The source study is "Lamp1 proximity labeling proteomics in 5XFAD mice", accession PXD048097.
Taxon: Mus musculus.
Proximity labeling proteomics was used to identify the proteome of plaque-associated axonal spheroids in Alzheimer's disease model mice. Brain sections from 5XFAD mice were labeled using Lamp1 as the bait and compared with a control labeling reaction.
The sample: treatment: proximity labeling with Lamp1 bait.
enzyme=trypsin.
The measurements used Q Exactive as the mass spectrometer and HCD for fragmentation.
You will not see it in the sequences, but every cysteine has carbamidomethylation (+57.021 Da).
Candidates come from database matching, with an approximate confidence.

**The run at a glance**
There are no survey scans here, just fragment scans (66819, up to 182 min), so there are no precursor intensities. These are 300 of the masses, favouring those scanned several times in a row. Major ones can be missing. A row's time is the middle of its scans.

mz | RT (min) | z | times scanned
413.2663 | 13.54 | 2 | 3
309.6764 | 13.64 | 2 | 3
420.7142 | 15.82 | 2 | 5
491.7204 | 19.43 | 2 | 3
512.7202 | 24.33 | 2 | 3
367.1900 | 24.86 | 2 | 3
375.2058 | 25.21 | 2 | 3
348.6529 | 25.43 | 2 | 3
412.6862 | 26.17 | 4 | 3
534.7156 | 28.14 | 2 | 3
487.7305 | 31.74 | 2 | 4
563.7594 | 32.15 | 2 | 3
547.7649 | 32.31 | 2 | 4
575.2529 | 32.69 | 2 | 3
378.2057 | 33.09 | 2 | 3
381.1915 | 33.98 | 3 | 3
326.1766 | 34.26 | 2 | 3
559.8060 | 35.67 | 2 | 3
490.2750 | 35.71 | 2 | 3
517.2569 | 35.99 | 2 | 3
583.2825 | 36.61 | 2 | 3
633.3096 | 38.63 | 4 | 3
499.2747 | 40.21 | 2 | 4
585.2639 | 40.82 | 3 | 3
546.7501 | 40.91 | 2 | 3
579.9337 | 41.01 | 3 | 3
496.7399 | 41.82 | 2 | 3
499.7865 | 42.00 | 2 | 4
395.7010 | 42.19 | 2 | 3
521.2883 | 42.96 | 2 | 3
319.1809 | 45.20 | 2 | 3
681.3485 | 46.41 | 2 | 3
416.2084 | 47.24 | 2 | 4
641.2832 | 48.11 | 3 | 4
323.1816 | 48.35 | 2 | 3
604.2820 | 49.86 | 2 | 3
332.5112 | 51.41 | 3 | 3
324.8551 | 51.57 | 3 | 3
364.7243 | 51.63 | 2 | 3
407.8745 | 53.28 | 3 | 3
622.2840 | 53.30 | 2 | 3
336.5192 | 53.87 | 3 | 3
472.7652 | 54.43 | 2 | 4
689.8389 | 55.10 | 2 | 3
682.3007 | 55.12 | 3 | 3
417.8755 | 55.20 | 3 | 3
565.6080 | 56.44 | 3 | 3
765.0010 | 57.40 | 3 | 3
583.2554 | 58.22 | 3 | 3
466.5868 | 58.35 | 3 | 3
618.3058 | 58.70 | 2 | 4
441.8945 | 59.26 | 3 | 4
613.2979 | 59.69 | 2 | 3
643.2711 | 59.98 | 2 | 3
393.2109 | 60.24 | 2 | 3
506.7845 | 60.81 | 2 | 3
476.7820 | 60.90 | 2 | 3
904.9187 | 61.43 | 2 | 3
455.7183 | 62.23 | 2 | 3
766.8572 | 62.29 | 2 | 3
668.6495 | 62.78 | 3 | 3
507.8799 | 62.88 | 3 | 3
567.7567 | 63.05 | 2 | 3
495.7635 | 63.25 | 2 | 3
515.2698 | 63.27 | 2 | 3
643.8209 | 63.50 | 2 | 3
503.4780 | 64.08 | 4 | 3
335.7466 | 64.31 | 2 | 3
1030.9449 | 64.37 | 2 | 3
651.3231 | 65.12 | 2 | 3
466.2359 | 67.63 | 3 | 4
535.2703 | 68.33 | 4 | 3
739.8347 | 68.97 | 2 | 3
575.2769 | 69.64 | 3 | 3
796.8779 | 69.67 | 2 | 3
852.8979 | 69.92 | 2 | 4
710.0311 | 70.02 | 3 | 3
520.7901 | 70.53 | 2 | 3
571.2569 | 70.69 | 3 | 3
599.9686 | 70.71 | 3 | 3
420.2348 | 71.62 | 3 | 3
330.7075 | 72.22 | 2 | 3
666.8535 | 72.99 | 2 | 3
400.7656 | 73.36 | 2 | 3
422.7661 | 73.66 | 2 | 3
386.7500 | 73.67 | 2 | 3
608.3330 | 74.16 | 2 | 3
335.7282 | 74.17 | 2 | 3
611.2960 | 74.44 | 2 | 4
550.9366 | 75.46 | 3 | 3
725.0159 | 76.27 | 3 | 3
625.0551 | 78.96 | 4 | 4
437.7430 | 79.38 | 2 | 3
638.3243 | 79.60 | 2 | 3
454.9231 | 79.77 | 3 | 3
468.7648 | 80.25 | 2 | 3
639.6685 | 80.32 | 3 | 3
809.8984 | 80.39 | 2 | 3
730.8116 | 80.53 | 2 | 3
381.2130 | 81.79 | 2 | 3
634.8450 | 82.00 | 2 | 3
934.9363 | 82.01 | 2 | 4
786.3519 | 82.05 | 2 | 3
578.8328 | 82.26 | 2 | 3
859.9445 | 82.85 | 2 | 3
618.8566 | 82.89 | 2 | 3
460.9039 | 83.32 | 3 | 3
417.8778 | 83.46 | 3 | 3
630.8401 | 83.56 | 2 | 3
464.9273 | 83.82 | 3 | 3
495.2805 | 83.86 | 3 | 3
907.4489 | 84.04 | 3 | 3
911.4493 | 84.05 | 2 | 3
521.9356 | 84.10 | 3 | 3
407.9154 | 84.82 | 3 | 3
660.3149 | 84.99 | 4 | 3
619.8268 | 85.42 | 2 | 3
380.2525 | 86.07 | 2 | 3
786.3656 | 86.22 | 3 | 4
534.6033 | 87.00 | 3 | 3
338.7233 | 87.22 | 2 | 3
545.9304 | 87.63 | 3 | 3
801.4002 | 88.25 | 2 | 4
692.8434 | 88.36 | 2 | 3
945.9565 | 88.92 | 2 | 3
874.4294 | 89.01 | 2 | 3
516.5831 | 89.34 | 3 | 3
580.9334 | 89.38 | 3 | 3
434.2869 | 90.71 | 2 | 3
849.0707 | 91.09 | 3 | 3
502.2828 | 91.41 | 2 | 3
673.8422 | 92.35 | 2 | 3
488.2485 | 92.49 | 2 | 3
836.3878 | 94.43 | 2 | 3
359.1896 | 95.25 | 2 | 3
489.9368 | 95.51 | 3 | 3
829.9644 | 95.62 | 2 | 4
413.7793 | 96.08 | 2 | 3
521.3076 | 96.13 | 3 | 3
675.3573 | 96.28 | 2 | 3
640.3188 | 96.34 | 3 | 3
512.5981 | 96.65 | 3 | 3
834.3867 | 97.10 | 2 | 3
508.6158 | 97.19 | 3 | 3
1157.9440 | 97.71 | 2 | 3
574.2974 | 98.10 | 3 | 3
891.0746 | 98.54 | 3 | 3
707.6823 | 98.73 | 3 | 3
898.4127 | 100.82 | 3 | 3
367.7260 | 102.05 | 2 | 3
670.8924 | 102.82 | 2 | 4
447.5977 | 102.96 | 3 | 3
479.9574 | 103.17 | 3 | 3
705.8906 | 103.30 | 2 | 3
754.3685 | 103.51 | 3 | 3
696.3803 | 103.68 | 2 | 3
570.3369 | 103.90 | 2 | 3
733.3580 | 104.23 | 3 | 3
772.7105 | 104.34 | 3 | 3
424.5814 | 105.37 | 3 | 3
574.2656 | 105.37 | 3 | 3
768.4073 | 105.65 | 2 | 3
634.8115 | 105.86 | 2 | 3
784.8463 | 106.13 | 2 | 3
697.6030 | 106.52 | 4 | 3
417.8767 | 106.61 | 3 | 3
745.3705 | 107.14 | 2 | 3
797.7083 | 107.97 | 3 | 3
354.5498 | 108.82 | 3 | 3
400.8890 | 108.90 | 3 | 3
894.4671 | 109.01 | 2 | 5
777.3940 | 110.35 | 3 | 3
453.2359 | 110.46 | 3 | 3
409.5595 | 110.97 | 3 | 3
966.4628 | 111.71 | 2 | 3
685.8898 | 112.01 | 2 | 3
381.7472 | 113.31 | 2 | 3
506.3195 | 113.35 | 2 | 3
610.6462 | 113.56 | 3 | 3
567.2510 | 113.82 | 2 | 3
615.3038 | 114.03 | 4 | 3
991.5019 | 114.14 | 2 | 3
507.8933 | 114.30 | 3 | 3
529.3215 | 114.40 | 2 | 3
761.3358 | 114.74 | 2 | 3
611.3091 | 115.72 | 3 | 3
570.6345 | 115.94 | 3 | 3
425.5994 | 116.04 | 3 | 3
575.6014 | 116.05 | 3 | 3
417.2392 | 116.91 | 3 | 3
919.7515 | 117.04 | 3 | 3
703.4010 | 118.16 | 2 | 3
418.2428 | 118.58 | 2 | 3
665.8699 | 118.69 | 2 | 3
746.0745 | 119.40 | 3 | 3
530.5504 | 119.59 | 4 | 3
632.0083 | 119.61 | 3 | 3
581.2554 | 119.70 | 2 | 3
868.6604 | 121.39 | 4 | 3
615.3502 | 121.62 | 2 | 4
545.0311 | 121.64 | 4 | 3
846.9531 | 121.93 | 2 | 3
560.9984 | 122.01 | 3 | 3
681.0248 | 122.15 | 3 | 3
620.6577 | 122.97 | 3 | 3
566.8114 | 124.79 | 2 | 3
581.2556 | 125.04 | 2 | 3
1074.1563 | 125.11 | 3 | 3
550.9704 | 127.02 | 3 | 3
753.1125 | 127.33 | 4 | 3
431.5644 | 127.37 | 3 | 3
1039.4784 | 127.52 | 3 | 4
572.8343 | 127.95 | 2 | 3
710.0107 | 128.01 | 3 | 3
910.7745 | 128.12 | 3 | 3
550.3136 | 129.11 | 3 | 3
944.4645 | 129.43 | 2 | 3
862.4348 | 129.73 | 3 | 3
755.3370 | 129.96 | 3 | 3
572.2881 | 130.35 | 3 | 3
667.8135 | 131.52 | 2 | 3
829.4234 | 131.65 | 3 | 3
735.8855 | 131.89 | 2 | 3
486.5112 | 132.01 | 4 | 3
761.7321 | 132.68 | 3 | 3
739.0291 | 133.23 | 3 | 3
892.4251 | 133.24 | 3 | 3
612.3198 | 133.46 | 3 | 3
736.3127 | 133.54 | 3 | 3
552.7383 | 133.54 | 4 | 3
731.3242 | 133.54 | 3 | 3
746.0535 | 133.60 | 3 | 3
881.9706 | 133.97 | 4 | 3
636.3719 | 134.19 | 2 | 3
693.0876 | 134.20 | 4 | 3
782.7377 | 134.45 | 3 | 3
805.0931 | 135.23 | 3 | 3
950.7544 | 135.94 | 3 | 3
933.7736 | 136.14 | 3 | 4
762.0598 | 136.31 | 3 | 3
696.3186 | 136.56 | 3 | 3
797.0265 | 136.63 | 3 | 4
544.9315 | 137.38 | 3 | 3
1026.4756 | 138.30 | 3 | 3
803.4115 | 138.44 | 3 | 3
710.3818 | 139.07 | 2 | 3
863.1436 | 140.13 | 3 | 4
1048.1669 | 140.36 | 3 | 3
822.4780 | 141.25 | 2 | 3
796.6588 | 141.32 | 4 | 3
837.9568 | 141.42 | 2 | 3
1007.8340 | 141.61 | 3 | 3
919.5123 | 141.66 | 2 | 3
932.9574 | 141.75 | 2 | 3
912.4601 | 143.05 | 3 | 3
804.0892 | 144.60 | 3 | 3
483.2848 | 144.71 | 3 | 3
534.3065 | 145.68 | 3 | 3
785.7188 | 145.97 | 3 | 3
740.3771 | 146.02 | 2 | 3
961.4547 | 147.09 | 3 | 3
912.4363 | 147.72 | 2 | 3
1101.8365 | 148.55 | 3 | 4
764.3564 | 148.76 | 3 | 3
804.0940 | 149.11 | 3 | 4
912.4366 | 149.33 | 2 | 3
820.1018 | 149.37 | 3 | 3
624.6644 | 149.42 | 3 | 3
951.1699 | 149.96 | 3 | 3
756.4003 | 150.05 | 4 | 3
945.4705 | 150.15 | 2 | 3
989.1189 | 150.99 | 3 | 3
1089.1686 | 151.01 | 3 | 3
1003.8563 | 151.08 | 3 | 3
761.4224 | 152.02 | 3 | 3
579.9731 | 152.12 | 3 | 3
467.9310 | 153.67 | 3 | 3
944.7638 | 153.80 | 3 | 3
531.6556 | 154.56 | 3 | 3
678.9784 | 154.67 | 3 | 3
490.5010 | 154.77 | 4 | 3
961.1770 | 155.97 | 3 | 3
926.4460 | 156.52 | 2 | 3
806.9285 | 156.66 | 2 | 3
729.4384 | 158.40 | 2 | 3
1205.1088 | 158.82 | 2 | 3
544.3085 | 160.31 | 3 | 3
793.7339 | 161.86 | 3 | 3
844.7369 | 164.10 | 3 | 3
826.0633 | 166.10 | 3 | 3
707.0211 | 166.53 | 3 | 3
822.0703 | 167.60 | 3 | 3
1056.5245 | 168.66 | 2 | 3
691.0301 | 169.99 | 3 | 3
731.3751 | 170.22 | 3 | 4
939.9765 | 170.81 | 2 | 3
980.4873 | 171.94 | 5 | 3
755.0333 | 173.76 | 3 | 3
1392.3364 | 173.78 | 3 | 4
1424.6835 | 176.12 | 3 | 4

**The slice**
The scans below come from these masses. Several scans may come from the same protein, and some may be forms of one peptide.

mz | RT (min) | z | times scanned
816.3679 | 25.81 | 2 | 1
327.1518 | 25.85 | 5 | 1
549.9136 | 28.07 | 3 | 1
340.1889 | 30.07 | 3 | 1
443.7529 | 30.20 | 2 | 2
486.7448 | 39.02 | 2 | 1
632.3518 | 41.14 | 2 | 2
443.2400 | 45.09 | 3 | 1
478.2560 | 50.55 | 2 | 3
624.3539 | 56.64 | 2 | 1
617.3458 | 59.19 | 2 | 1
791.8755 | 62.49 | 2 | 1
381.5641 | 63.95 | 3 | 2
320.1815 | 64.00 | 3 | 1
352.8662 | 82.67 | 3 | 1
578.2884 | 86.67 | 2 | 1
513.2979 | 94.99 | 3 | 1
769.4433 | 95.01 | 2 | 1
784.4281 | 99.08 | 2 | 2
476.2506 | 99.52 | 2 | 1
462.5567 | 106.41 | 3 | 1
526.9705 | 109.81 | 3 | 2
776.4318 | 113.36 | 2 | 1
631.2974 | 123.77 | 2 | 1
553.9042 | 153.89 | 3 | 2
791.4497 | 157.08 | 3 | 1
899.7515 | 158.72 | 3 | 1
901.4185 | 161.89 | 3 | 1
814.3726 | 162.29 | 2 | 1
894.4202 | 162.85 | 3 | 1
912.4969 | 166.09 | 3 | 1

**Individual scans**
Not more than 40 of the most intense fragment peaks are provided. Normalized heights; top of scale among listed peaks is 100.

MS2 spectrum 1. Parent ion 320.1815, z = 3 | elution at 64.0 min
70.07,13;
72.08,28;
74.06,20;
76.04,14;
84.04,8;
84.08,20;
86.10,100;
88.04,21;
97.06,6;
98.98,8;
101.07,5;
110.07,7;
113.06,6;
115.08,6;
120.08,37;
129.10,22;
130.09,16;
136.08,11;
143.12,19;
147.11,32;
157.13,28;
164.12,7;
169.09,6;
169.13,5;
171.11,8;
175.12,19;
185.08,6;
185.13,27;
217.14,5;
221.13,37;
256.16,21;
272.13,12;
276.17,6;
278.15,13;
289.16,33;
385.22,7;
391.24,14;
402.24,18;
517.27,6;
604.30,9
Marked peaks:
- 86.10: imm. L/I
- 289.16: y2
- 157.13: a2
- 72.08: imm. V
- 185.13: b2
- 256.16: b3
- 88.04: imm. D
- 175.12: y1
- 143.12: internal-AV-CO
- 402.24: y3
- 272.13: y2-NH3
- 604.30: y5
- 171.11: internal-AV
- 385.22: y3-NH3
- 517.27: y4
Candidate sequences:
- ALAVSDLNR (99%)
From: Pyruvate carboxylase, mitochondrial (Pc, Q05920)

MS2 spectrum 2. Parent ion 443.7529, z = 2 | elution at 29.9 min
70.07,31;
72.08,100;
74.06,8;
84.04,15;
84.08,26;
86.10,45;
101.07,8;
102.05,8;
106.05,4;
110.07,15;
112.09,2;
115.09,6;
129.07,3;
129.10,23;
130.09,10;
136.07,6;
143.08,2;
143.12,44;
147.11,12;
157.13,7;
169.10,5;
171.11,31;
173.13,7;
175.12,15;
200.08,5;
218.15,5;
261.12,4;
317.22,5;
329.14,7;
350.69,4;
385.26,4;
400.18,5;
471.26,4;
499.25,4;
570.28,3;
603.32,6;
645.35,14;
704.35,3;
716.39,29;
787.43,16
Marked peaks:
- 72.08: imm. V
- 143.12: a2
- 171.11: b2
- 716.39: y7
- 84.08: imm. K-NH3
- 129.10: y1-H2O
- 787.43: y8
- 645.35: y6
- 147.11: y1
- 130.09: y1-NH3
- 101.07: internal-AG-CO
- 329.14: internal-GDK[Formyl]
- 115.09: internal-AA-CO
- 400.18: internal-AGDK[Formyl]
- 218.15: y2
- 317.22: y3
- 129.07: internal-AG
- 570.28: b6
- 143.08: internal-AA
Candidate sequences:
- VAAGDK[Formyl]VAK (90%)
From: Pyruvate carboxylase, mitochondrial (Pc, Q05920)

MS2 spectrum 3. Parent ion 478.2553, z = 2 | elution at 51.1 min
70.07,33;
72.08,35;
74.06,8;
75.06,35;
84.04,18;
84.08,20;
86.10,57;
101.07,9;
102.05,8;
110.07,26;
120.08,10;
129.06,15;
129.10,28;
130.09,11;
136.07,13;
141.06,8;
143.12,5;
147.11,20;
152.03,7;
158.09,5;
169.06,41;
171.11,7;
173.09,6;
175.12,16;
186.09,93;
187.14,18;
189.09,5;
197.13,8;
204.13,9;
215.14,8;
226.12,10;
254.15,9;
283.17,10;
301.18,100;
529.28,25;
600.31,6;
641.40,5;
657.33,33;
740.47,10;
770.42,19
Marked peaks:
- 301.18: y3
- 186.09: b2
- 86.10: imm. L/I
- 169.06: b2-NH3
- 70.07: imm. P
- 657.33: y7
- 129.10: y1-H2O
- 529.28: y5
- 84.08: imm. K-NH3
- 147.11: y1
- 770.42: y8
- 84.04: imm. Q-NH3
- 129.06: internal-GA
- 130.09: y1-NH3
- 226.12: internal-GAP
- 283.17: y3-H2O
- 204.13: y2
- 101.07: imm. Q
- 171.11: internal-IG
- 600.31: y6
- 158.09: a2
- 143.12: internal-IG-CO
Candidate sequences:
- GQIGAPMPGK (99%)
From: Pyruvate carboxylase, mitochondrial (Pc, Q05920)

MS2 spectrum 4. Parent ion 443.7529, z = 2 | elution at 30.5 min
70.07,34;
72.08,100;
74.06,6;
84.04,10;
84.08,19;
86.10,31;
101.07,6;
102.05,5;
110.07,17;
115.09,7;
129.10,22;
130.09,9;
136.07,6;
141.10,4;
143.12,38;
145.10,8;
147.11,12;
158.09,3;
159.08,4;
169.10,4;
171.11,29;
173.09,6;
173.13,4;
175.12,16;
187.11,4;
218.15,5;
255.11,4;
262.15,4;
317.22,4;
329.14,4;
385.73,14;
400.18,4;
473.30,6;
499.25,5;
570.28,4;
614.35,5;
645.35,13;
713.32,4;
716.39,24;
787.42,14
Same precursor as scan 2. Recurring here: that scan's b2, b6, y1, y2, y3, y6, y7 and y8.
Marked peaks:
- 72.08: imm. V
- 143.12: a2
- 171.11: b2
- 716.39: y7
- 129.10: y1-H2O
- 84.08: imm. K-NH3
- 787.42: y8
- 645.35: y6
- 147.11: y1
- 130.09: y1-NH3
- 473.30: y4
- 218.15: y2
- 329.14: internal-GDK[Formyl]
- 400.18: internal-AGDK[Formyl]
- 317.22: y3
- 570.28: b6
Candidate sequences:
- VAAGDK[Formyl]VAK (90%)
From: Pyruvate carboxylase, mitochondrial (Pc, Q05920)

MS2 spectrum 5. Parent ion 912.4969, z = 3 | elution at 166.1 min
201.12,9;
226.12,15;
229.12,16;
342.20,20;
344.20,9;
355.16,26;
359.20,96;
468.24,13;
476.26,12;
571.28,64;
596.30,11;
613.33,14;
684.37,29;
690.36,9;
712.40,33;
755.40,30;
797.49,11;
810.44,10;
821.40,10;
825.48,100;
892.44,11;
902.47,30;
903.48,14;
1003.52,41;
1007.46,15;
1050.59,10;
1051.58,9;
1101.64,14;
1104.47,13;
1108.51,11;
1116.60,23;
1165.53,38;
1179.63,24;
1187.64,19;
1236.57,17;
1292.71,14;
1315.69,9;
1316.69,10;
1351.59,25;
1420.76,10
Marked peaks:
- 825.48: b7
- 359.20: y3
- 571.28: y5
- 1003.52: y9
- 712.40: b6
- 755.40: y7
- 902.47: y8
- 684.37: y6
- 355.16: internal-PQE
- 1179.63: b10
- 1116.60: y10
- 342.20: internal-IEV
- 1187.64: y11
- 229.12: internal-DI
- 226.12: internal-PQ
- 1292.71: b11
- 613.33: b5
- 468.24: internal-LPQE
- 797.49: a7
- 596.30: b5-NH3
- 810.44: b14++
- 1050.59: b9
- 1420.76: b12
- 1316.69: y12 M+1
- 201.12: internal-DI-CO
- 1315.69: y12
Candidate sequences:
- RVDIEVLPQELQQALTFALPDPSR (99%)
From: MAP kinase-activating death domain protein (Madd, Q80U28)

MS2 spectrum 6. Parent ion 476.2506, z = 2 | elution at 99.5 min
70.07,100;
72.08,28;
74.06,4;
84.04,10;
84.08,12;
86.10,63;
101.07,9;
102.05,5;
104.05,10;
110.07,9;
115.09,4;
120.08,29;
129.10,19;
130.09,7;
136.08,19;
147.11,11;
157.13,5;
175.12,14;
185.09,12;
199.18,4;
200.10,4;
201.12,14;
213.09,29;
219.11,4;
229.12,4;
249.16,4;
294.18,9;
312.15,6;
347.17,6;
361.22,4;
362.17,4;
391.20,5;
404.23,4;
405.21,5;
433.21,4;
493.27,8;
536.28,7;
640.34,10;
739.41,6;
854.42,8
Marked peaks:
- 70.07: imm. P
- 213.09: b2
- 120.08: imm. F
- 72.08: imm. V
- 129.10: y1-H2O
- 185.09: a2
- 84.08: imm. K-NH3
- 147.11: y1
- 84.04: imm. Q-NH3
- 640.34: y5
- 101.07: imm. Q
- 294.18: y2
- 493.27: y4
- 130.09: y1-NH3
- 347.17: internal-FAQ
- 739.41: y6
- 312.15: b3
- 405.21: y3-NH3
- 433.21: internal-DVFA
- 200.10: internal-AQ
- 219.11: internal-FA
- 362.17: internal-DVF
Candidate sequences:
- PDVFAQFK (99%)
From: Pyruvate carboxylase, mitochondrial (Pc, Q05920)

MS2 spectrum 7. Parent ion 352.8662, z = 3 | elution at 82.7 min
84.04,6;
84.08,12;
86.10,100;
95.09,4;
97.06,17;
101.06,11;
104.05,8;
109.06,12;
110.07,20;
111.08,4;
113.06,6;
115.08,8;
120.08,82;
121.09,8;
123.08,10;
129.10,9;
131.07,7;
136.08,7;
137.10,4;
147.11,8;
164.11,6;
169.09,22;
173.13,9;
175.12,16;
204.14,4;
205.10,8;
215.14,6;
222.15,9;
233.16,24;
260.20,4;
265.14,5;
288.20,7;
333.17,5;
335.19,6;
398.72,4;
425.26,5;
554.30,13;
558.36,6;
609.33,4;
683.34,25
Marked peaks:
- 86.10: imm. L/I
- 120.08: imm. F
- 683.34: y5
- 233.16: a2
- 110.07: imm. H
- 175.12: y1
- 554.30: y4
- 288.20: y2
- 84.04: imm. E-H2O
- 425.26: y3
- 333.17: y5-H2O++
- 398.72: y6++
Candidate sequences:
- LFLEEHIR (99%)
From: Protein FAM81A (Fam81a, Q3UXZ6)

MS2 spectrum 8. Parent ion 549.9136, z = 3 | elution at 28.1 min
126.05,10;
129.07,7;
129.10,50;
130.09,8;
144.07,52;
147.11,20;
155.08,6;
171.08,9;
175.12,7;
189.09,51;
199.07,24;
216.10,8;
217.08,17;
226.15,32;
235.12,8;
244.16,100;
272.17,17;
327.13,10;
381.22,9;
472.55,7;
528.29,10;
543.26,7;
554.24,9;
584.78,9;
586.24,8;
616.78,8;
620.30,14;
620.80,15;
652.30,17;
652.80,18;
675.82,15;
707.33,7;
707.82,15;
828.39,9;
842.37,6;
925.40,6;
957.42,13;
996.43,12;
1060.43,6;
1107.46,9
Marked peaks:
- 244.16: y2
- 189.09: a2
- 129.10: y1-H2O
- 226.15: y2-H2O
- 199.07: b2-H2O
- 147.11: y1
- 652.80: y10++ M+1
- 652.30: y10++
- 217.08: b2
- 620.80: y10-CH4SO++ M+1
- 707.82: y11-NH3++
- 620.30: y10-CH4SO++
- 957.42: y7
- 528.29: y4
- 327.13: b3-H2O
- 584.78: y9-CH4SO++
- 381.22: y3
- 828.39: y6
- 616.78: y9++
- 235.12: internal-HP
- 130.09: y1-NH3
- 543.26: y8++
- 707.33: y11-H2O++
Candidate sequences:
- DTQAM[Oxidation]KEM[Dioxidation]HFHPK (85%)
From: Pyruvate carboxylase, mitochondrial (Pc, Q05920)

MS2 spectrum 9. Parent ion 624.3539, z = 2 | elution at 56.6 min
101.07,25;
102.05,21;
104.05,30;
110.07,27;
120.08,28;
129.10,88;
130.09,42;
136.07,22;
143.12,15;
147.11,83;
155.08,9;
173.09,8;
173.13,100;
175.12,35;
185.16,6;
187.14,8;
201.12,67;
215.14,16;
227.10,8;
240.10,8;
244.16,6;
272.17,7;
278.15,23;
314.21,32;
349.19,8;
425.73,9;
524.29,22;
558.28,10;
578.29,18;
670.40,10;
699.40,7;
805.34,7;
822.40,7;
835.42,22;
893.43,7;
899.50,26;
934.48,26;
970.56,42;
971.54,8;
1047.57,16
Marked peaks:
- 173.13: a2
- 129.10: y1-H2O
- 147.11: y1
- 201.12: b2
- 970.56: b9
- 130.09: y1-NH3
- 314.21: b3
- 104.05: imm. M
- 899.50: b8
- 934.48: y8
- 101.07: imm. Q
- 278.15: y2
- 835.42: y7
- 524.29: y9++
- 578.29: y5
- 1047.57: y9
- 670.40: b6
- 349.19: y3
Candidate sequences:
- SILVK[Methyl]DTQAMK (75%)
- SILVKD[Methyl]TQAMK (15%)
The fragments leave the site open.
From: Pyruvate carboxylase, mitochondrial (Pc, Q05920)

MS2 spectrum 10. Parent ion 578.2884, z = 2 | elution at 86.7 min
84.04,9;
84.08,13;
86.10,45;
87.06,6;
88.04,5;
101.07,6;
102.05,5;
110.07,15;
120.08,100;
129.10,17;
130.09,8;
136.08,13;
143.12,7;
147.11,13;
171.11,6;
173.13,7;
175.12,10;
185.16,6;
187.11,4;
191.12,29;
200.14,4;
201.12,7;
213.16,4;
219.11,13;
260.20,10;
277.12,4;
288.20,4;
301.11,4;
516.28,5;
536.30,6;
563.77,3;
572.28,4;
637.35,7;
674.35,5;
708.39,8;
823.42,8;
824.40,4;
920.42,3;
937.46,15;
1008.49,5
Marked peaks:
- 120.08: imm. F
- 86.10: imm. L/I
- 191.12: a2
- 129.10: y1-H2O
- 937.46: y8
- 147.11: y1
- 219.11: b2
- 84.08: imm. K-NH3
- 260.20: y2
- 84.04: imm. E-H2O
- 130.09: y1-NH3
- 823.42: y7
- 708.39: y6
- 637.35: y5
- 87.06: imm. N
- 536.30: y4
- 1008.49: y9
- 88.04: imm. D
- 102.05: imm. E
- 277.12: internal-FE
- 301.11: internal-AND
- 920.42: y8-NH3
Candidate sequences:
- FANDATFEIK (99%)
From: Pyruvate dehydrogenase E1 component subunit alpha, somatic form, mitochondrial (Pdha1, P35486)

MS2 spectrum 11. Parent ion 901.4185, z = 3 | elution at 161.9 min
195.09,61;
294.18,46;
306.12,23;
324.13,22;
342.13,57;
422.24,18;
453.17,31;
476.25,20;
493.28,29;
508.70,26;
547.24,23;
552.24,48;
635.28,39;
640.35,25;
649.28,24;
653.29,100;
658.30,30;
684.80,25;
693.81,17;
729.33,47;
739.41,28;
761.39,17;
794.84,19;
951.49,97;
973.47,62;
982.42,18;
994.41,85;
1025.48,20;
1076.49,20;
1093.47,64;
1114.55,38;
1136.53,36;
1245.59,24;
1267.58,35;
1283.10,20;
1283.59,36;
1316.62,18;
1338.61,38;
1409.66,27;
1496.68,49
Marked peaks: none made
Candidate sequences: unidentified

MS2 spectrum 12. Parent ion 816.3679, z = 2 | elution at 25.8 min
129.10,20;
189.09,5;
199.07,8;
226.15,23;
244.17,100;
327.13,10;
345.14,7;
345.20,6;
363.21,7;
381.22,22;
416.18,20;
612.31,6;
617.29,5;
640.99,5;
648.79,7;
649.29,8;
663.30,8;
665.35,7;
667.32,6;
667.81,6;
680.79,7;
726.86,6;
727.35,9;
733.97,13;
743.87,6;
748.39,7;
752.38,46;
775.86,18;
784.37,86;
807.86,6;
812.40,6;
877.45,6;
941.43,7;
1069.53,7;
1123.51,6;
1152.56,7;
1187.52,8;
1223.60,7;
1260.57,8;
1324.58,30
Compared with scan 8, this peptide measures about 16.00 Da lighter. Shared peaks include scan 8's y2 and y3. Moved by the same mass: that scan's y7 to 941.43.
Marked peaks:
- 244.17: y2
- 784.37: parent-CH4SO++
- 1324.58: b11-CH4SO
- 226.15: y2-H2O
- 381.22: y3
- 129.10: y1-H2O
- 416.18: b4
- 327.13: b3-H2O
- 199.07: b2-H2O
- 1187.52: b10-CH4SO
- 665.35: y5
- 941.43: y7
- 363.21: y3-H2O
- 1152.56: y9-CH4SO
- 1069.53: y8
- 748.39: y6-CH4SO
- 345.14: b3
- 1223.60: y10-CH4SO
- 807.86: parent-NH3++
- 189.09: a2
Candidate sequences:
- DTQAM[Oxidation]KEM[Oxidation]HFHPK (99%)
From: Pyruvate carboxylase, mitochondrial (Pc, Q05920)

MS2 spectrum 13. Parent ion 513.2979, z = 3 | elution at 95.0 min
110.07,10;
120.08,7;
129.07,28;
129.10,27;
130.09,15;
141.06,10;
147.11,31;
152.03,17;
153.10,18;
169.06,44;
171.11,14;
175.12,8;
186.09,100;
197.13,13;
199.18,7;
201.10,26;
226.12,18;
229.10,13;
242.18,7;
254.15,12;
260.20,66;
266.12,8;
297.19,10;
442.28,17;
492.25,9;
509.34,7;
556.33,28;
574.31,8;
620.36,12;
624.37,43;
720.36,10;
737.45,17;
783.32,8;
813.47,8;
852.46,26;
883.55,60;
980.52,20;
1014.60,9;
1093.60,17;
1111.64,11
Against scan 3, the neutral mass is about 582.38 Da heavier. The peaks in common include scan 3's b2 and y1. Shifted by that mass: scan 3's y3 to 883.55 (y8 here), y5 to 1111.64 (y10 here).
Marked peaks:
- 186.09: b2
- 260.20: y2
- 883.55: y8
- 169.06: b2-NH3
- 624.37: internal-PGK[Methyl]VID
- 147.11: y1
- 556.33: y10++
- 129.07: internal-GA
- 129.10: y1-H2O
- 201.10: internal-PM-CO
- 226.12: internal-GAP
- 442.28: y8++
- 130.09: y1-NH3
- 171.11: internal-IG
- 229.10: internal-PM
- 620.36: y12++
- 1111.64: y10
- 297.19: internal-PGK[Methyl]
- 1014.60: y9
- 509.34: internal-PGK[Methyl]VI
- 242.18: y2-H2O
Candidate sequences:
- GQIGAPMPGK[Methyl]VIDIK (70%)
- GQIGAPMPGKVID[Methyl]IK (15%)
The fragments leave the site open.
From: Pyruvate carboxylase, mitochondrial (Pc, Q05920)

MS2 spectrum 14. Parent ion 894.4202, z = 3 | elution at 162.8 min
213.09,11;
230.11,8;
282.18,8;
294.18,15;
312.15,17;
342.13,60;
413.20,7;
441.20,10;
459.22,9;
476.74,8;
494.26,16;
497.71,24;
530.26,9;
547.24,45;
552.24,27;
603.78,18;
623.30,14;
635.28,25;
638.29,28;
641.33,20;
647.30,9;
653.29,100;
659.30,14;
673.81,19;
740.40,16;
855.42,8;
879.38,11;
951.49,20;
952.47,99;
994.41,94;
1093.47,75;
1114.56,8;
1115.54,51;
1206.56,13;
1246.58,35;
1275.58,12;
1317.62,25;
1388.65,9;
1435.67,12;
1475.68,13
Marked peaks:
- 653.29: b6
- 952.47: y8
- 994.41: b9
- 1093.47: b10
- 342.13: internal-PED
- 1115.54: y9
- 547.24: b10++
- 1246.58: y10
- 638.29: b12-H2O++
- 552.24: b5
- 635.28: b6-H2O
- 1317.62: y11
- 497.71: b9++
- 641.33: y5
- 673.81: b13-H2O++
- 603.78: b11++
- 312.15: internal-PDV
- 740.40: y6
- 494.26: y4
- 294.18: y2
- 659.30: internal-PDVFAQ[Deamidated]
- 1475.68: y13
- 1206.56: b11
- 1435.67: b14
- 1275.58: b12-H2O
- 213.09: internal-PD
- 879.38: b8
- 441.20: internal-PEDV
- 647.30: b12++
- 459.22: internal-PDVF
- 530.26: internal-PDVFA
- 1388.65: y12
- 476.74: y8++
- 230.11: internal-SAA
- 855.42: y7
Candidate sequences:
- HGEEVTPEDVLSAAMYPDVFAQ[Deamidated]FK (98%)
From: Pyruvate carboxylase, mitochondrial (Pc, Q05920)

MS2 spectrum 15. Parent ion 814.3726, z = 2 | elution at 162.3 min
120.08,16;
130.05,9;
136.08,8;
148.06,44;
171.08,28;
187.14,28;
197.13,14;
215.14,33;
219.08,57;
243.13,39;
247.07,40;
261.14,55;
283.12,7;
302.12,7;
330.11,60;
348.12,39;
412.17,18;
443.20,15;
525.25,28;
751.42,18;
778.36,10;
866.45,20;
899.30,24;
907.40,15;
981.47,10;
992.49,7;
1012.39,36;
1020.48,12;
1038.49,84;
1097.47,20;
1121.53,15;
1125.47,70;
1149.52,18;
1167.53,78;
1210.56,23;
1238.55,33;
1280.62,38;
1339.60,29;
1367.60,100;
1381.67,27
Marked peaks:
- 1367.60: b12
- 1038.49: y9
- 1167.53: y10
- 1125.47: b10
- 330.11: b3-H2O
- 219.08: a2
- 261.14: y2
- 148.06: y1
- 247.07: b2
- 243.13: y2-H2O
- 348.12: b3
- 1280.62: y11
- 1012.39: b9
- 215.14: internal-TL
- 1238.55: b11
- 1339.60: a12
- 187.14: internal-TL-CO
- 1381.67: y12
- 899.30: b8
- 1210.56: a11
- 1097.47: a10
- 1149.52: y10-H2O
- 443.20: b4-H2O
- 197.13: internal-TL-H2O
- 1020.48: y9-H2O
- 981.47: y8
- 130.05: y1-H2O
Candidate sequences:
- DMTLEGDDLILEIE and a sodium ion in place of a proton (+21.982 Da), position not fixed by the fragments (90%)
From: Pyruvate carboxylase, mitochondrial (Pc, Q05920)

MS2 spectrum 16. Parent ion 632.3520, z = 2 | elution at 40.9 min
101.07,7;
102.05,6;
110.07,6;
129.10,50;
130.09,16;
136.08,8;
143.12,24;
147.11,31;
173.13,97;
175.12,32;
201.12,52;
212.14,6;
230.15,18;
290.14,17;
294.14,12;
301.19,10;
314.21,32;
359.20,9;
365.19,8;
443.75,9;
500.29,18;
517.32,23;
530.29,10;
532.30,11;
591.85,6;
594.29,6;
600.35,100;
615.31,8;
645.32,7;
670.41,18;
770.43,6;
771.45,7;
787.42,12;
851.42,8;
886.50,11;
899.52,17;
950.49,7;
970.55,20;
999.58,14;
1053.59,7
Marked peaks:
- 600.35: parent-CH4SO++
- 173.13: a2
- 201.12: b2
- 129.10: y1-H2O
- 314.21: b3
- 147.11: y1
- 970.55: b9
- 500.29: y9-CH4SO++
- 230.15: y2-CH4SO
- 670.41: b6
- 899.52: b8
- 130.09: y1-NH3
- 999.58: y9-CH4SO
- 787.42: y7-CH4SO
- 294.14: y2
- 532.30: y9++
- 886.50: y8-CH4SO
- 530.29: y5-CH4SO
- 301.19: y3-CH4SO
- 851.42: y7
- 365.19: y3
- 101.07: imm. Q
- 950.49: y8
- 771.45: b7
- 1053.59: b10-CH4SO
- 645.32: y6-CH4SO
- 594.29: y5
Candidate sequences:
- SILVK[Methyl]DTQAM[Oxidation]K (75%)
- SILVKD[Methyl]TQAM[Oxidation]K (15%)
The fragments leave the site open.
From: Pyruvate carboxylase, mitochondrial (Pc, Q05920)

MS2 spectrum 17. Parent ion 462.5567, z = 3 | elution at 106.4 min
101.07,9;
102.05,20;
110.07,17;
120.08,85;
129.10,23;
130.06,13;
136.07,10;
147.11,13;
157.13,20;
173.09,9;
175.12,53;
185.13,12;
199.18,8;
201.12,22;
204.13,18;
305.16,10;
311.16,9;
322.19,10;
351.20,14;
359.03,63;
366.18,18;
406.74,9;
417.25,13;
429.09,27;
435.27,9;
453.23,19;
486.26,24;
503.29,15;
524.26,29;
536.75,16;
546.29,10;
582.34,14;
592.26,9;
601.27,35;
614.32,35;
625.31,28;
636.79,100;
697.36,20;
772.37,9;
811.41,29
Marked peaks:
- 636.79: y10++
- 120.08: imm. F
- 175.12: y1
- 601.27: y9++
- 157.13: a2
- 102.05: imm. E
- 536.75: y8++
- 417.25: y3
- 185.13: b2
- 546.29: y4
- 592.26: y9-H2O++
Candidate sequences:
- IAEEFEVELER with a sodium ion in place of a proton (+21.982 Da); the site is not settled (90%)
From: Pyruvate carboxylase, mitochondrial (Pc, Q05920)

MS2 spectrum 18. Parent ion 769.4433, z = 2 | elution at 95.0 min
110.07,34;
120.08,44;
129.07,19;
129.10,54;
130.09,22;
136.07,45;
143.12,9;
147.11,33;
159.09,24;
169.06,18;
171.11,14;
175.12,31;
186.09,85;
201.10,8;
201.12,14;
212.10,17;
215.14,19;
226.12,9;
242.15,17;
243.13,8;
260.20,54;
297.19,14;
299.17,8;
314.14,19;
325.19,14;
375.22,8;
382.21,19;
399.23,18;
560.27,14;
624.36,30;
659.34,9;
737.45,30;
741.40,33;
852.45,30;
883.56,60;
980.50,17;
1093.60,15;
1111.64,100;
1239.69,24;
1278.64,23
Compared with scan 3, this peptide measures about 582.38 Da heavier. Shared peaks include that scan's b2 and y1. Shifted by that mass: scan 3's y3 to 883.56 (y8 here), y5 to 1111.64 (y10 here).
Marked peaks:
- 1111.64: y10
- 186.09: b2
- 883.56: y8
- 260.20: y2
- 129.10: y1-H2O
- 147.11: y1
- 130.09: y1-NH3
- 169.06: b2-NH3
- 242.15: internal-IGA
- 297.19: internal-PGK[Methyl]
- 226.12: internal-GAP
- 299.17: b3
- 375.22: y3
Candidate sequences:
- GQIGAPMPGK[Methyl]VIDIK (80%)
From: Pyruvate carboxylase, mitochondrial (Pc, Q05920), if the peptide is right

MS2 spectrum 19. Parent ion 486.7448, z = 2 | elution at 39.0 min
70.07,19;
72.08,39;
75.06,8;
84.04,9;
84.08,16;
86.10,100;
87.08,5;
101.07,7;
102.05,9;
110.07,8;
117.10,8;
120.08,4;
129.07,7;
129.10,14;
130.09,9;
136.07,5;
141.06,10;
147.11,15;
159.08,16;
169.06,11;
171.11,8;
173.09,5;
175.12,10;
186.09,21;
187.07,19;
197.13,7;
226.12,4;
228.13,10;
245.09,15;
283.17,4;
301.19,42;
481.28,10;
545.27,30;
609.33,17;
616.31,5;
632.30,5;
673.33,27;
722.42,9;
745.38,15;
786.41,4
Marked peaks:
- 86.10: imm. L/I
- 301.19: y3
- 545.27: y5
- 673.33: y7
- 187.07: b2
- 70.07: imm. P
- 609.33: y7-CH4SO
- 84.08: imm. K-NH3
- 159.08: a2
- 147.11: y1
- 245.09: internal-PM[Oxidation]
- 129.10: y1-H2O
- 169.06: b2-H2O
- 481.28: y5-CH4SO
- 130.09: y1-NH3
- 722.42: y8-CH4SO
- 171.11: internal-IG
- 101.07: internal-GA-CO
- 129.07: internal-GA
- 616.31: y6
- 226.12: internal-GAP
- 283.17: y3-H2O
- 786.41: y8
Candidate sequences:
- GQ[Deamidated]IGAPM[Oxidation]PGK (90%)
From: Pyruvate carboxylase, mitochondrial (Pc, Q05920)

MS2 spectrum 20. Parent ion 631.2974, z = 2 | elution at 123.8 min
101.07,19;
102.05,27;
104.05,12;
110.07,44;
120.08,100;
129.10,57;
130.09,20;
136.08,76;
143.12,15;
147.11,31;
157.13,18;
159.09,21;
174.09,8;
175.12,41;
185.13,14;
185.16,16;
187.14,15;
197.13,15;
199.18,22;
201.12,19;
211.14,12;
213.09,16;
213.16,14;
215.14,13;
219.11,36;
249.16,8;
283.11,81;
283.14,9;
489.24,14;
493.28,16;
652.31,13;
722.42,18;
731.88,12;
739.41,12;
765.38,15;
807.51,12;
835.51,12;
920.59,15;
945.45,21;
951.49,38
Against scan 6, this peptide measures about 310.09 Da heavier. The peaks in common include that scan's y1, y4 and y6.
Marked peaks:
- 120.08: imm. F
- 283.11: a2
- 136.08: imm. Y
- 129.10: y1-H2O
- 951.49: y8
- 147.11: y1
- 130.09: y1-NH3
- 101.07: imm. Q
- 493.28: y4
- 104.05: imm. M
- 739.41: y6
Candidate sequences:
- M[Oxidation]YPDVFAQFK (65%)
From: Pyruvate carboxylase, mitochondrial (Pc, Q05920), if the peptide is right

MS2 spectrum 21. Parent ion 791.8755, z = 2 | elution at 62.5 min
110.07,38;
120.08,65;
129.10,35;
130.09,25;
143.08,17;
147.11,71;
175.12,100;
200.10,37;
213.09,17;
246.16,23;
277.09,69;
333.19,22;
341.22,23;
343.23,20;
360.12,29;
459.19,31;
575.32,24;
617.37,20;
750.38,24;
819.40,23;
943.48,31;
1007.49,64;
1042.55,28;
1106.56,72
Marked peaks:
- 175.12: y1
- 1106.56: y10
- 277.09: b2
- 1007.49: y9
- 943.48: y9-CH4SO
- 459.19: b4-H2O
- 360.12: b3-H2O
- 1042.55: y10-CH4SO
- 575.32: y5
- 819.40: y7
- 213.09: b2-CH4SO
Candidate sequences:
- M[Oxidation]ETVVTSPM[Oxidation]EGTIR (90%)
From: Pyruvate carboxylase, mitochondrial (Pc, Q05920)

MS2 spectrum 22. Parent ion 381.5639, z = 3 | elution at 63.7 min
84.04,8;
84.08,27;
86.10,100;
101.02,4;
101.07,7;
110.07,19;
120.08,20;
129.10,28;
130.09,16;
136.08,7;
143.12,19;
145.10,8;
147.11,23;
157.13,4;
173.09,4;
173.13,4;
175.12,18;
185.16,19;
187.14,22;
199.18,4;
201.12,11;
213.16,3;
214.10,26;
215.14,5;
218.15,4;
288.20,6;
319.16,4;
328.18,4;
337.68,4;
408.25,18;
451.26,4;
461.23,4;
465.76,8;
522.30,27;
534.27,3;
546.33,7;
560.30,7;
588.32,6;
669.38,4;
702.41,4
Marked peaks:
- 86.10: imm. L/I
- 129.10: y1-H2O
- 522.30: y10++
- 84.08: imm. K-NH3
- 147.11: y1
- 185.16: a2
- 408.25: y8++
- 130.09: y1-NH3
- 465.76: y9++
- 560.30: y6
- 702.41: y7
- 319.16: y3
- 328.18: b3
- 461.23: y5
- 213.16: b2
Candidate sequences:
- VIDIK[Methyl]VAAGDK (90%)
From: Pyruvate carboxylase, mitochondrial (Pc, Q05920)

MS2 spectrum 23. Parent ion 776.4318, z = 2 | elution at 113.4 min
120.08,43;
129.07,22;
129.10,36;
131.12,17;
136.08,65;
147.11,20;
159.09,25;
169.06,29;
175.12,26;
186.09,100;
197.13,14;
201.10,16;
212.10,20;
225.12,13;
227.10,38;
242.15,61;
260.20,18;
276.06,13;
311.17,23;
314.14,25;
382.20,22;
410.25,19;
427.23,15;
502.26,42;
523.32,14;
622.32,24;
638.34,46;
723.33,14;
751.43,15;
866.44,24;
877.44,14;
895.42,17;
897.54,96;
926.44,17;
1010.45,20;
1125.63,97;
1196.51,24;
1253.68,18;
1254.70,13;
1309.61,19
Marked peaks:
- 186.09: b2
- 1125.63: y10
- 897.54: y8
- 242.15: internal-IGA
- 638.34: internal-PGK[Formyl]VID
- 129.10: y1-H2O
- 169.06: b2-NH3
- 311.17: internal-PGK[Formyl]
- 147.11: y1
- 1253.68: y12
- 260.20: y2
- 427.23: b5
- 523.32: internal-PGK[Formyl]VI
Candidate sequences:
- GQIGAPMPGK[Formyl]VIDIK (40%)
From: Pyruvate carboxylase, mitochondrial (Pc, Q05920), if the peptide is right

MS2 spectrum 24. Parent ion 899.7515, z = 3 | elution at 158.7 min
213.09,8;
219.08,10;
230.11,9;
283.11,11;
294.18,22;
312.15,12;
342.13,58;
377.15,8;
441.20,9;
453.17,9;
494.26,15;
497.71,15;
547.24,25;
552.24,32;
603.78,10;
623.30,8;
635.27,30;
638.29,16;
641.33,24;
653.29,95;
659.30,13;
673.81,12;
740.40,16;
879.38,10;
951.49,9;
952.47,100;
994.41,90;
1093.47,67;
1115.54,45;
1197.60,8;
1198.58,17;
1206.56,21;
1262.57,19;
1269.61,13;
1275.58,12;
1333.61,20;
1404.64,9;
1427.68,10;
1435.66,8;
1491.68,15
Compared with scan 14, this peptide measures about 15.99 Da heavier. Shared peaks include scan 14's b11++, b14, y2, y4, y5, y6, y8 and y9. Moved by the same mass: that scan's y10 to 1262.57, y11 to 1333.61, y12 to 1404.64, y13 to 1491.68.
Marked peaks:
- 952.47: y8
- 653.29: b6
- 994.41: b9
- 1093.47: b10
- 342.13: internal-PED
- 1115.54: y9
- 552.24: b5
- 635.27: b6-H2O
- 547.24: b10++
- 641.33: y5
- 294.18: y2
- 1206.56: b11
- 1333.61: y11
- 1262.57: y10
- 1198.58: y10-CH4SO
- 740.40: y6
- 638.29: b12-H2O++
- 497.71: b9++
- 1491.68: y13
- 494.26: y4
- 1269.61: y11-CH4SO
- 659.30: internal-PDVFAQ[Deamidated]
- 673.81: b13-H2O++
- 312.15: internal-PDV
- 1275.58: b12-H2O
- 879.38: b8
- 219.08: internal-AM[Oxidation]
- 603.78: b11++
- 1427.68: y13-CH4SO
- 453.17: b4
- 441.20: internal-PEDV
- 1404.64: y12
- 230.11: internal-SAA
- 1435.66: b14
- 377.15: internal-SAAM[Oxidation]
- 213.09: internal-PD
Candidate sequences:
- HGEEVTPEDVLSAAM[Oxidation]YPDVFAQ[Deamidated]FK (98%)
From: Pyruvate carboxylase, mitochondrial (Pc, Q05920)

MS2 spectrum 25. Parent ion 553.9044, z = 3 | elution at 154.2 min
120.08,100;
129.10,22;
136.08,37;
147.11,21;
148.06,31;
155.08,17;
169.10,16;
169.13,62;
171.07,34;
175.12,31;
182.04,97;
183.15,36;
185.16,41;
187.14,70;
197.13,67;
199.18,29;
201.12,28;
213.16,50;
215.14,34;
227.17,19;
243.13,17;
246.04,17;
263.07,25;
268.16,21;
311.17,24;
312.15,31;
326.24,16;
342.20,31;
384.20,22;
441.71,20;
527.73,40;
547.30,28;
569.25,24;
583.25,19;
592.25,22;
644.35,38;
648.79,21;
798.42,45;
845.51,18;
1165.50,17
Marked peaks: none made
Candidate sequences: unknown

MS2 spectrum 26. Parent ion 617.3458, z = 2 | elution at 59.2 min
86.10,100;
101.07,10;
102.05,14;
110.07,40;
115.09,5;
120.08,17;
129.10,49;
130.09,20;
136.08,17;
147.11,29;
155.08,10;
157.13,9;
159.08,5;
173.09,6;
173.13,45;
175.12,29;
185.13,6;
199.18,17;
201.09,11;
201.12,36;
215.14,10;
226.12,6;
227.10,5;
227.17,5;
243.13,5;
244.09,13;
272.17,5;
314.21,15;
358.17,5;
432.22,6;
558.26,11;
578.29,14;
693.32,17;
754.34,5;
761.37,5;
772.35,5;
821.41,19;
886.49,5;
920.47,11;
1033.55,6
Marked peaks:
- 86.10: imm. L/I
- 129.10: y1-H2O
- 173.13: a2
- 201.12: b2
- 147.11: y1
- 130.09: y1-NH3
- 821.41: y7
- 199.18: internal-IL-CO
- 693.32: y6
- 314.21: b3
- 578.29: y5
- 920.47: y8
- 101.07: imm. Q
- 227.17: internal-IL
Candidate sequences:
- SILVKDTQAMK (99%)
From: Pyruvate carboxylase, mitochondrial (Pc, Q05920)

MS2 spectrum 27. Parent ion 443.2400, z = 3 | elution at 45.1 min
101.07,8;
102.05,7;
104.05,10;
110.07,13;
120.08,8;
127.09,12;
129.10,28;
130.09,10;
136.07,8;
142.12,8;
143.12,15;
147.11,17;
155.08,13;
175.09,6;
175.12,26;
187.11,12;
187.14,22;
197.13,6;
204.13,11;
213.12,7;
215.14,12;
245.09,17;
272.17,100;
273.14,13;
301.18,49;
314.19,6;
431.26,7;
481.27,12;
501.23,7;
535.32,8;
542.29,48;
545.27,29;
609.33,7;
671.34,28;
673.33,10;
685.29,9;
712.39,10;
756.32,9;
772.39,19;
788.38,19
Against scan 19, this peptide measures about 355.22 Da heavier. Recurring here: scan 19's y1, y3, y5 and y7. Moved by the same mass: scan 19's b2 to 542.29 (b5 here).
Marked peaks:
- 301.18: y3
- 542.29: b5
- 545.27: y5
- 129.10: y1-H2O
- 147.11: y1
- 273.14: y5++
- 187.11: a2
- 481.27: y5-CH4SO
- 204.13: y2
- 104.05: imm. M
- 673.33: y7
- 712.39: b7
- 130.09: y1-NH3
- 101.07: imm. Q
- 609.33: y7-CH4SO
Candidate sequences:
- DVK[Methyl]GQIGAPM[Oxidation]PGK (70%)
- D[Methyl]VKGQIGAPM[Oxidation]PGK (15%)
The fragments leave the site open.
From: Pyruvate carboxylase, mitochondrial (Pc, Q05920)

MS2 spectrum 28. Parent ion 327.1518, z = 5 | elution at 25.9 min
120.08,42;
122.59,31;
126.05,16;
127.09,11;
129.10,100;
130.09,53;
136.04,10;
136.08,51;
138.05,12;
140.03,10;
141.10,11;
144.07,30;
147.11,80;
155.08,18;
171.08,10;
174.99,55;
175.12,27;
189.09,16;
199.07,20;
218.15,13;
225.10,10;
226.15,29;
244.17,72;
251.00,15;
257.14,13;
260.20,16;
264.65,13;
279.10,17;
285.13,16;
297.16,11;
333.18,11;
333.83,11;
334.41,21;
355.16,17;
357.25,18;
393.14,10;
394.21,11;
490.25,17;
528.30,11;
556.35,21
Relative to scan 8, this peptide measures about 16.00 Da lighter. Recurring here: scan 8's y1, y2 and y4.
Marked peaks:
- 129.10: y1-H2O
- 147.11: y1
- 244.17: y2
- 130.09: y1-NH3
- 120.08: imm. F
- 122.59: y2++
- 226.15: y2-H2O
- 199.07: b2-H2O
- 189.09: a2
- 264.65: y4++
- 333.18: y5++
- 528.30: y4
Candidate sequences:
- DTQAM[Oxidation]KEM[Oxidation]HFHPK (90%)
From: Pyruvate carboxylase, mitochondrial (Pc, Q05920)

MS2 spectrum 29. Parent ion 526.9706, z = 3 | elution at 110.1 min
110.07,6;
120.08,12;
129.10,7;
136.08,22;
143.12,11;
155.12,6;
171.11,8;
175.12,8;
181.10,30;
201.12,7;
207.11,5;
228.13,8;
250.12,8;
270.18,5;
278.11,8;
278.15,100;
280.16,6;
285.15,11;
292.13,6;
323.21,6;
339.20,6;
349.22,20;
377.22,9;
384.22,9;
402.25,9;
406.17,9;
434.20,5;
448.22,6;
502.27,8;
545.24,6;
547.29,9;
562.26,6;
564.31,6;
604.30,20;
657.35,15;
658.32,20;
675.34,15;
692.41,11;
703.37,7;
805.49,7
Marked peaks:
- 604.30: y5
- 692.41: b6
- 402.25: y3
- 175.12: y1
- 703.37: y6
- 805.49: b7
- 110.07: imm. H
Candidate sequences:
- TLHIK[Formyl]ALAVSDLNR (30%)
From: Pyruvate carboxylase, mitochondrial (Pc, Q05920), if the peptide is right

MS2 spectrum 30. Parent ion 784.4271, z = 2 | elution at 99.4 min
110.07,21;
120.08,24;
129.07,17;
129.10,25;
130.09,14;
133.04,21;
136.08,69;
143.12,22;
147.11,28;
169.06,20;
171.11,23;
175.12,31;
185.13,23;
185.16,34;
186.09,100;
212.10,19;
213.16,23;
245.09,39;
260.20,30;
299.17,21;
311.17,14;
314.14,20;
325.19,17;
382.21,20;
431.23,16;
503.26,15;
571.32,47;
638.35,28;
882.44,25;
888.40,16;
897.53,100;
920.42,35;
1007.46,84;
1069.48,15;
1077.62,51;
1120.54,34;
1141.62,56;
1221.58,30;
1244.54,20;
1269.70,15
Marked peaks:
- 186.09: b2
- 897.53: y8
- 1141.62: y10
- 1077.62: y10-CH4SO
- 571.32: y10++
- 260.20: y2
- 147.11: y1
- 638.35: internal-PGK[Formyl]VID
- 129.10: y1-H2O
- 299.17: b3
- 169.06: b2-NH3
- 311.17: internal-PGK[Formyl]
- 130.09: y1-NH3
Candidate sequences:
- GQIGAPM[Oxidation]PGK[Formyl]VIDIK (40%)
From: Pyruvate carboxylase, mitochondrial (Pc, Q05920), if the peptide is right

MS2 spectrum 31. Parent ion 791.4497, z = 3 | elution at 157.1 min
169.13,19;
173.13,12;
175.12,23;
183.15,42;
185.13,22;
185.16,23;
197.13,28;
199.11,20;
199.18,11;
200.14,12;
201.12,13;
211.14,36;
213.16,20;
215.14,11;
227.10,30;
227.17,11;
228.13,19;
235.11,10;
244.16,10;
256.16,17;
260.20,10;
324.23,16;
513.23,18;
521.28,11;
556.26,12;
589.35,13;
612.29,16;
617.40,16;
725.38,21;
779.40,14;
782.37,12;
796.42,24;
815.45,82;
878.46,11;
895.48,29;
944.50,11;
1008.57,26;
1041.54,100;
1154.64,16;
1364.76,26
Marked peaks:
- 1041.54: y9
- 815.45: y7
- 183.15: internal-LP-CO
- 211.14: internal-LP
- 227.10: internal-PE
- 895.48: b9
- 1364.76: y12
- 1008.57: b10
- 796.42: b8
- 185.16: a2
- 185.13: internal-IA
- 199.11: internal-PT
- 213.16: b2
- 1154.64: y10
- 324.23: internal-LPI
- 612.29: internal-PTNAEV
- 779.40: b8-NH3
- 201.12: internal-SL
- 589.35: y5
- 556.26: internal-PESLE
- 173.13: internal-SL-CO
- 878.46: b9-NH3
- 944.50: y8
- 199.18: internal-IL-CO
- 521.28: y9++
- 227.17: internal-IL
- 260.20: y2
Candidate sequences:
- VIAPTNAEVLPILPEPESLELK (90%)
From: MAP kinase-activating death domain protein (Madd, Q80U28)

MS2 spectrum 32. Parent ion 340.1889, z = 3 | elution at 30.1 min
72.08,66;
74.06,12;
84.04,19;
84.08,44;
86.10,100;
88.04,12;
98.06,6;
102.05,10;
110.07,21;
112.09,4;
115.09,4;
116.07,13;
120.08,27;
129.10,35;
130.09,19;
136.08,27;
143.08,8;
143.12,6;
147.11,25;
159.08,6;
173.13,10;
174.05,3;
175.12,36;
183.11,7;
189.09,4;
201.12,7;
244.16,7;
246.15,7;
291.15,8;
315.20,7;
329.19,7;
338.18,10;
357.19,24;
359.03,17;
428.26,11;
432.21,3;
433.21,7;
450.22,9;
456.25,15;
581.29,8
Marked peaks:
- 86.10: imm. L/I
- 72.08: imm. V
- 84.08: imm. K-NH3
- 129.10: y1-H2O
- 147.11: y1
- 357.19: b3
- 84.04: imm. E-H2O
- 130.09: y1-NH3
- 456.25: b4
- 116.07: y2-NH3++
- 74.06: y1++
- 88.04: imm. D
- 428.26: a4
- 102.05: imm. E
- 450.22: y4
- 329.19: a3
- 189.09: internal-ST
- 112.09: imm. R-NH3
- 432.21: y4-H2O
Candidate sequences:
- RAEVLDSTK (98%)
From: Cytochrome b-c1 complex subunit Rieske, mitochondrial (Uqcrfs1, Q9CR68)

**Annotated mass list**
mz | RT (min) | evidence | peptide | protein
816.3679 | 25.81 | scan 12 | DTQAM[Oxidation]KEM[Oxidation]HFHPK | Pc
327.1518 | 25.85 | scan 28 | DTQAM[Oxidation]KEM[Oxidation]HFHPK | Pc
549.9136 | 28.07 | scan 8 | DTQAM[Oxidation]KEM[Dioxidation]HFHPK | Pc
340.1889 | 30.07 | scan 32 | RAEVLDSTK | Uqcrfs1
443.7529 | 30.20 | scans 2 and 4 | VAAGDK[Formyl]VAK | Pc
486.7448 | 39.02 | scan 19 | GQ[Deamidated]IGAPM[Oxidation]PGK | Pc
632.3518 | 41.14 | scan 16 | SILVK[Methyl]DTQAM[Oxidation]K (site uncertain) | Pc
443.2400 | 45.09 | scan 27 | DVK[Methyl]GQIGAPM[Oxidation]PGK (site uncertain) | Pc
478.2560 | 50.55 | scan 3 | GQIGAPMPGK | Pc
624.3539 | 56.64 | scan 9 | SILVK[Methyl]DTQAMK (site uncertain) | Pc
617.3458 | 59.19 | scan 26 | SILVKDTQAMK | Pc
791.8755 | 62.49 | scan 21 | M[Oxidation]ETVVTSPM[Oxidation]EGTIR | Pc
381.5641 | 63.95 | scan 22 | VIDIK[Methyl]VAAGDK | Pc
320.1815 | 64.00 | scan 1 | ALAVSDLNR | Pc
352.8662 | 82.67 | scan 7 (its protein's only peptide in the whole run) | LFLEEHIR | Fam81a (rests on one peptide)
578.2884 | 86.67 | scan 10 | FANDATFEIK | Pdha1
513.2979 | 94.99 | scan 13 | GQIGAPMPGK[Methyl]VIDIK (site uncertain) | Pc
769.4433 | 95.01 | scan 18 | GQIGAPMPGK[Methyl]VIDIK (uncertain) | Pc, if the peptide is right
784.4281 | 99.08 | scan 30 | GQIGAPM[Oxidation]PGK[Formyl]VIDIK (only a guess) | Pc, if the peptide is right
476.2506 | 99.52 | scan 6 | PDVFAQFK | Pc
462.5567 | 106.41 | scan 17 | IAEEFEVELER + a sodium ion in place of a proton (+21.982 Da) (site open) | Pc
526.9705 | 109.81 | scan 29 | TLHIK[Formyl]ALAVSDLNR (only a guess) | Pc, if the peptide is right
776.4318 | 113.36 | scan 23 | GQIGAPMPGK[Formyl]VIDIK (only a guess) | Pc, if the peptide is right
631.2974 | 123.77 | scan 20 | M[Oxidation]YPDVFAQFK (uncertain) | Pc, if the peptide is right
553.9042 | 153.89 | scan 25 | unknown | -
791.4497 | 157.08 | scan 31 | VIAPTNAEVLPILPEPESLELK | Madd
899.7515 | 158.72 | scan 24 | HGEEVTPEDVLSAAM[Oxidation]YPDVFAQ[Deamidated]FK | Pc
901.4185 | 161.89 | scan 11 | unknown | -
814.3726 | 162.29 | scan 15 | DMTLEGDDLILEIE with a sodium ion in place of a proton (+21.982 Da); the site is not settled | Pc
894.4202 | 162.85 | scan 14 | HGEEVTPEDVLSAAMYPDVFAQ[Deamidated]FK | Pc
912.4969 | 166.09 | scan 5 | RVDIEVLPQELQQALTFALPDPSR | Madd

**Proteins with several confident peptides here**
- Scans 1, 2, 3, 4, 6, 8, 9, 12, 13, 14, 15, 16, 17, 19, 21, 22, 24, 26, 27 and 28: 13 peptides of Pyruvate carboxylase, mitochondrial (Pc, Q05920). These scans cover residues 998-1021, 1044-1054, 1062-1070, 1086-1103, 1107-1133, 1145-1158 and 1165-1178 of its 1178 residues. Scans 18, 20, 23, 29 and 30 may belong here too.
- Scans 5 and 31: 2 peptides of MAP kinase-activating death domain protein (Madd, Q80U28). These scans cover residues 265-288 and 403-424 of its 1577 residues.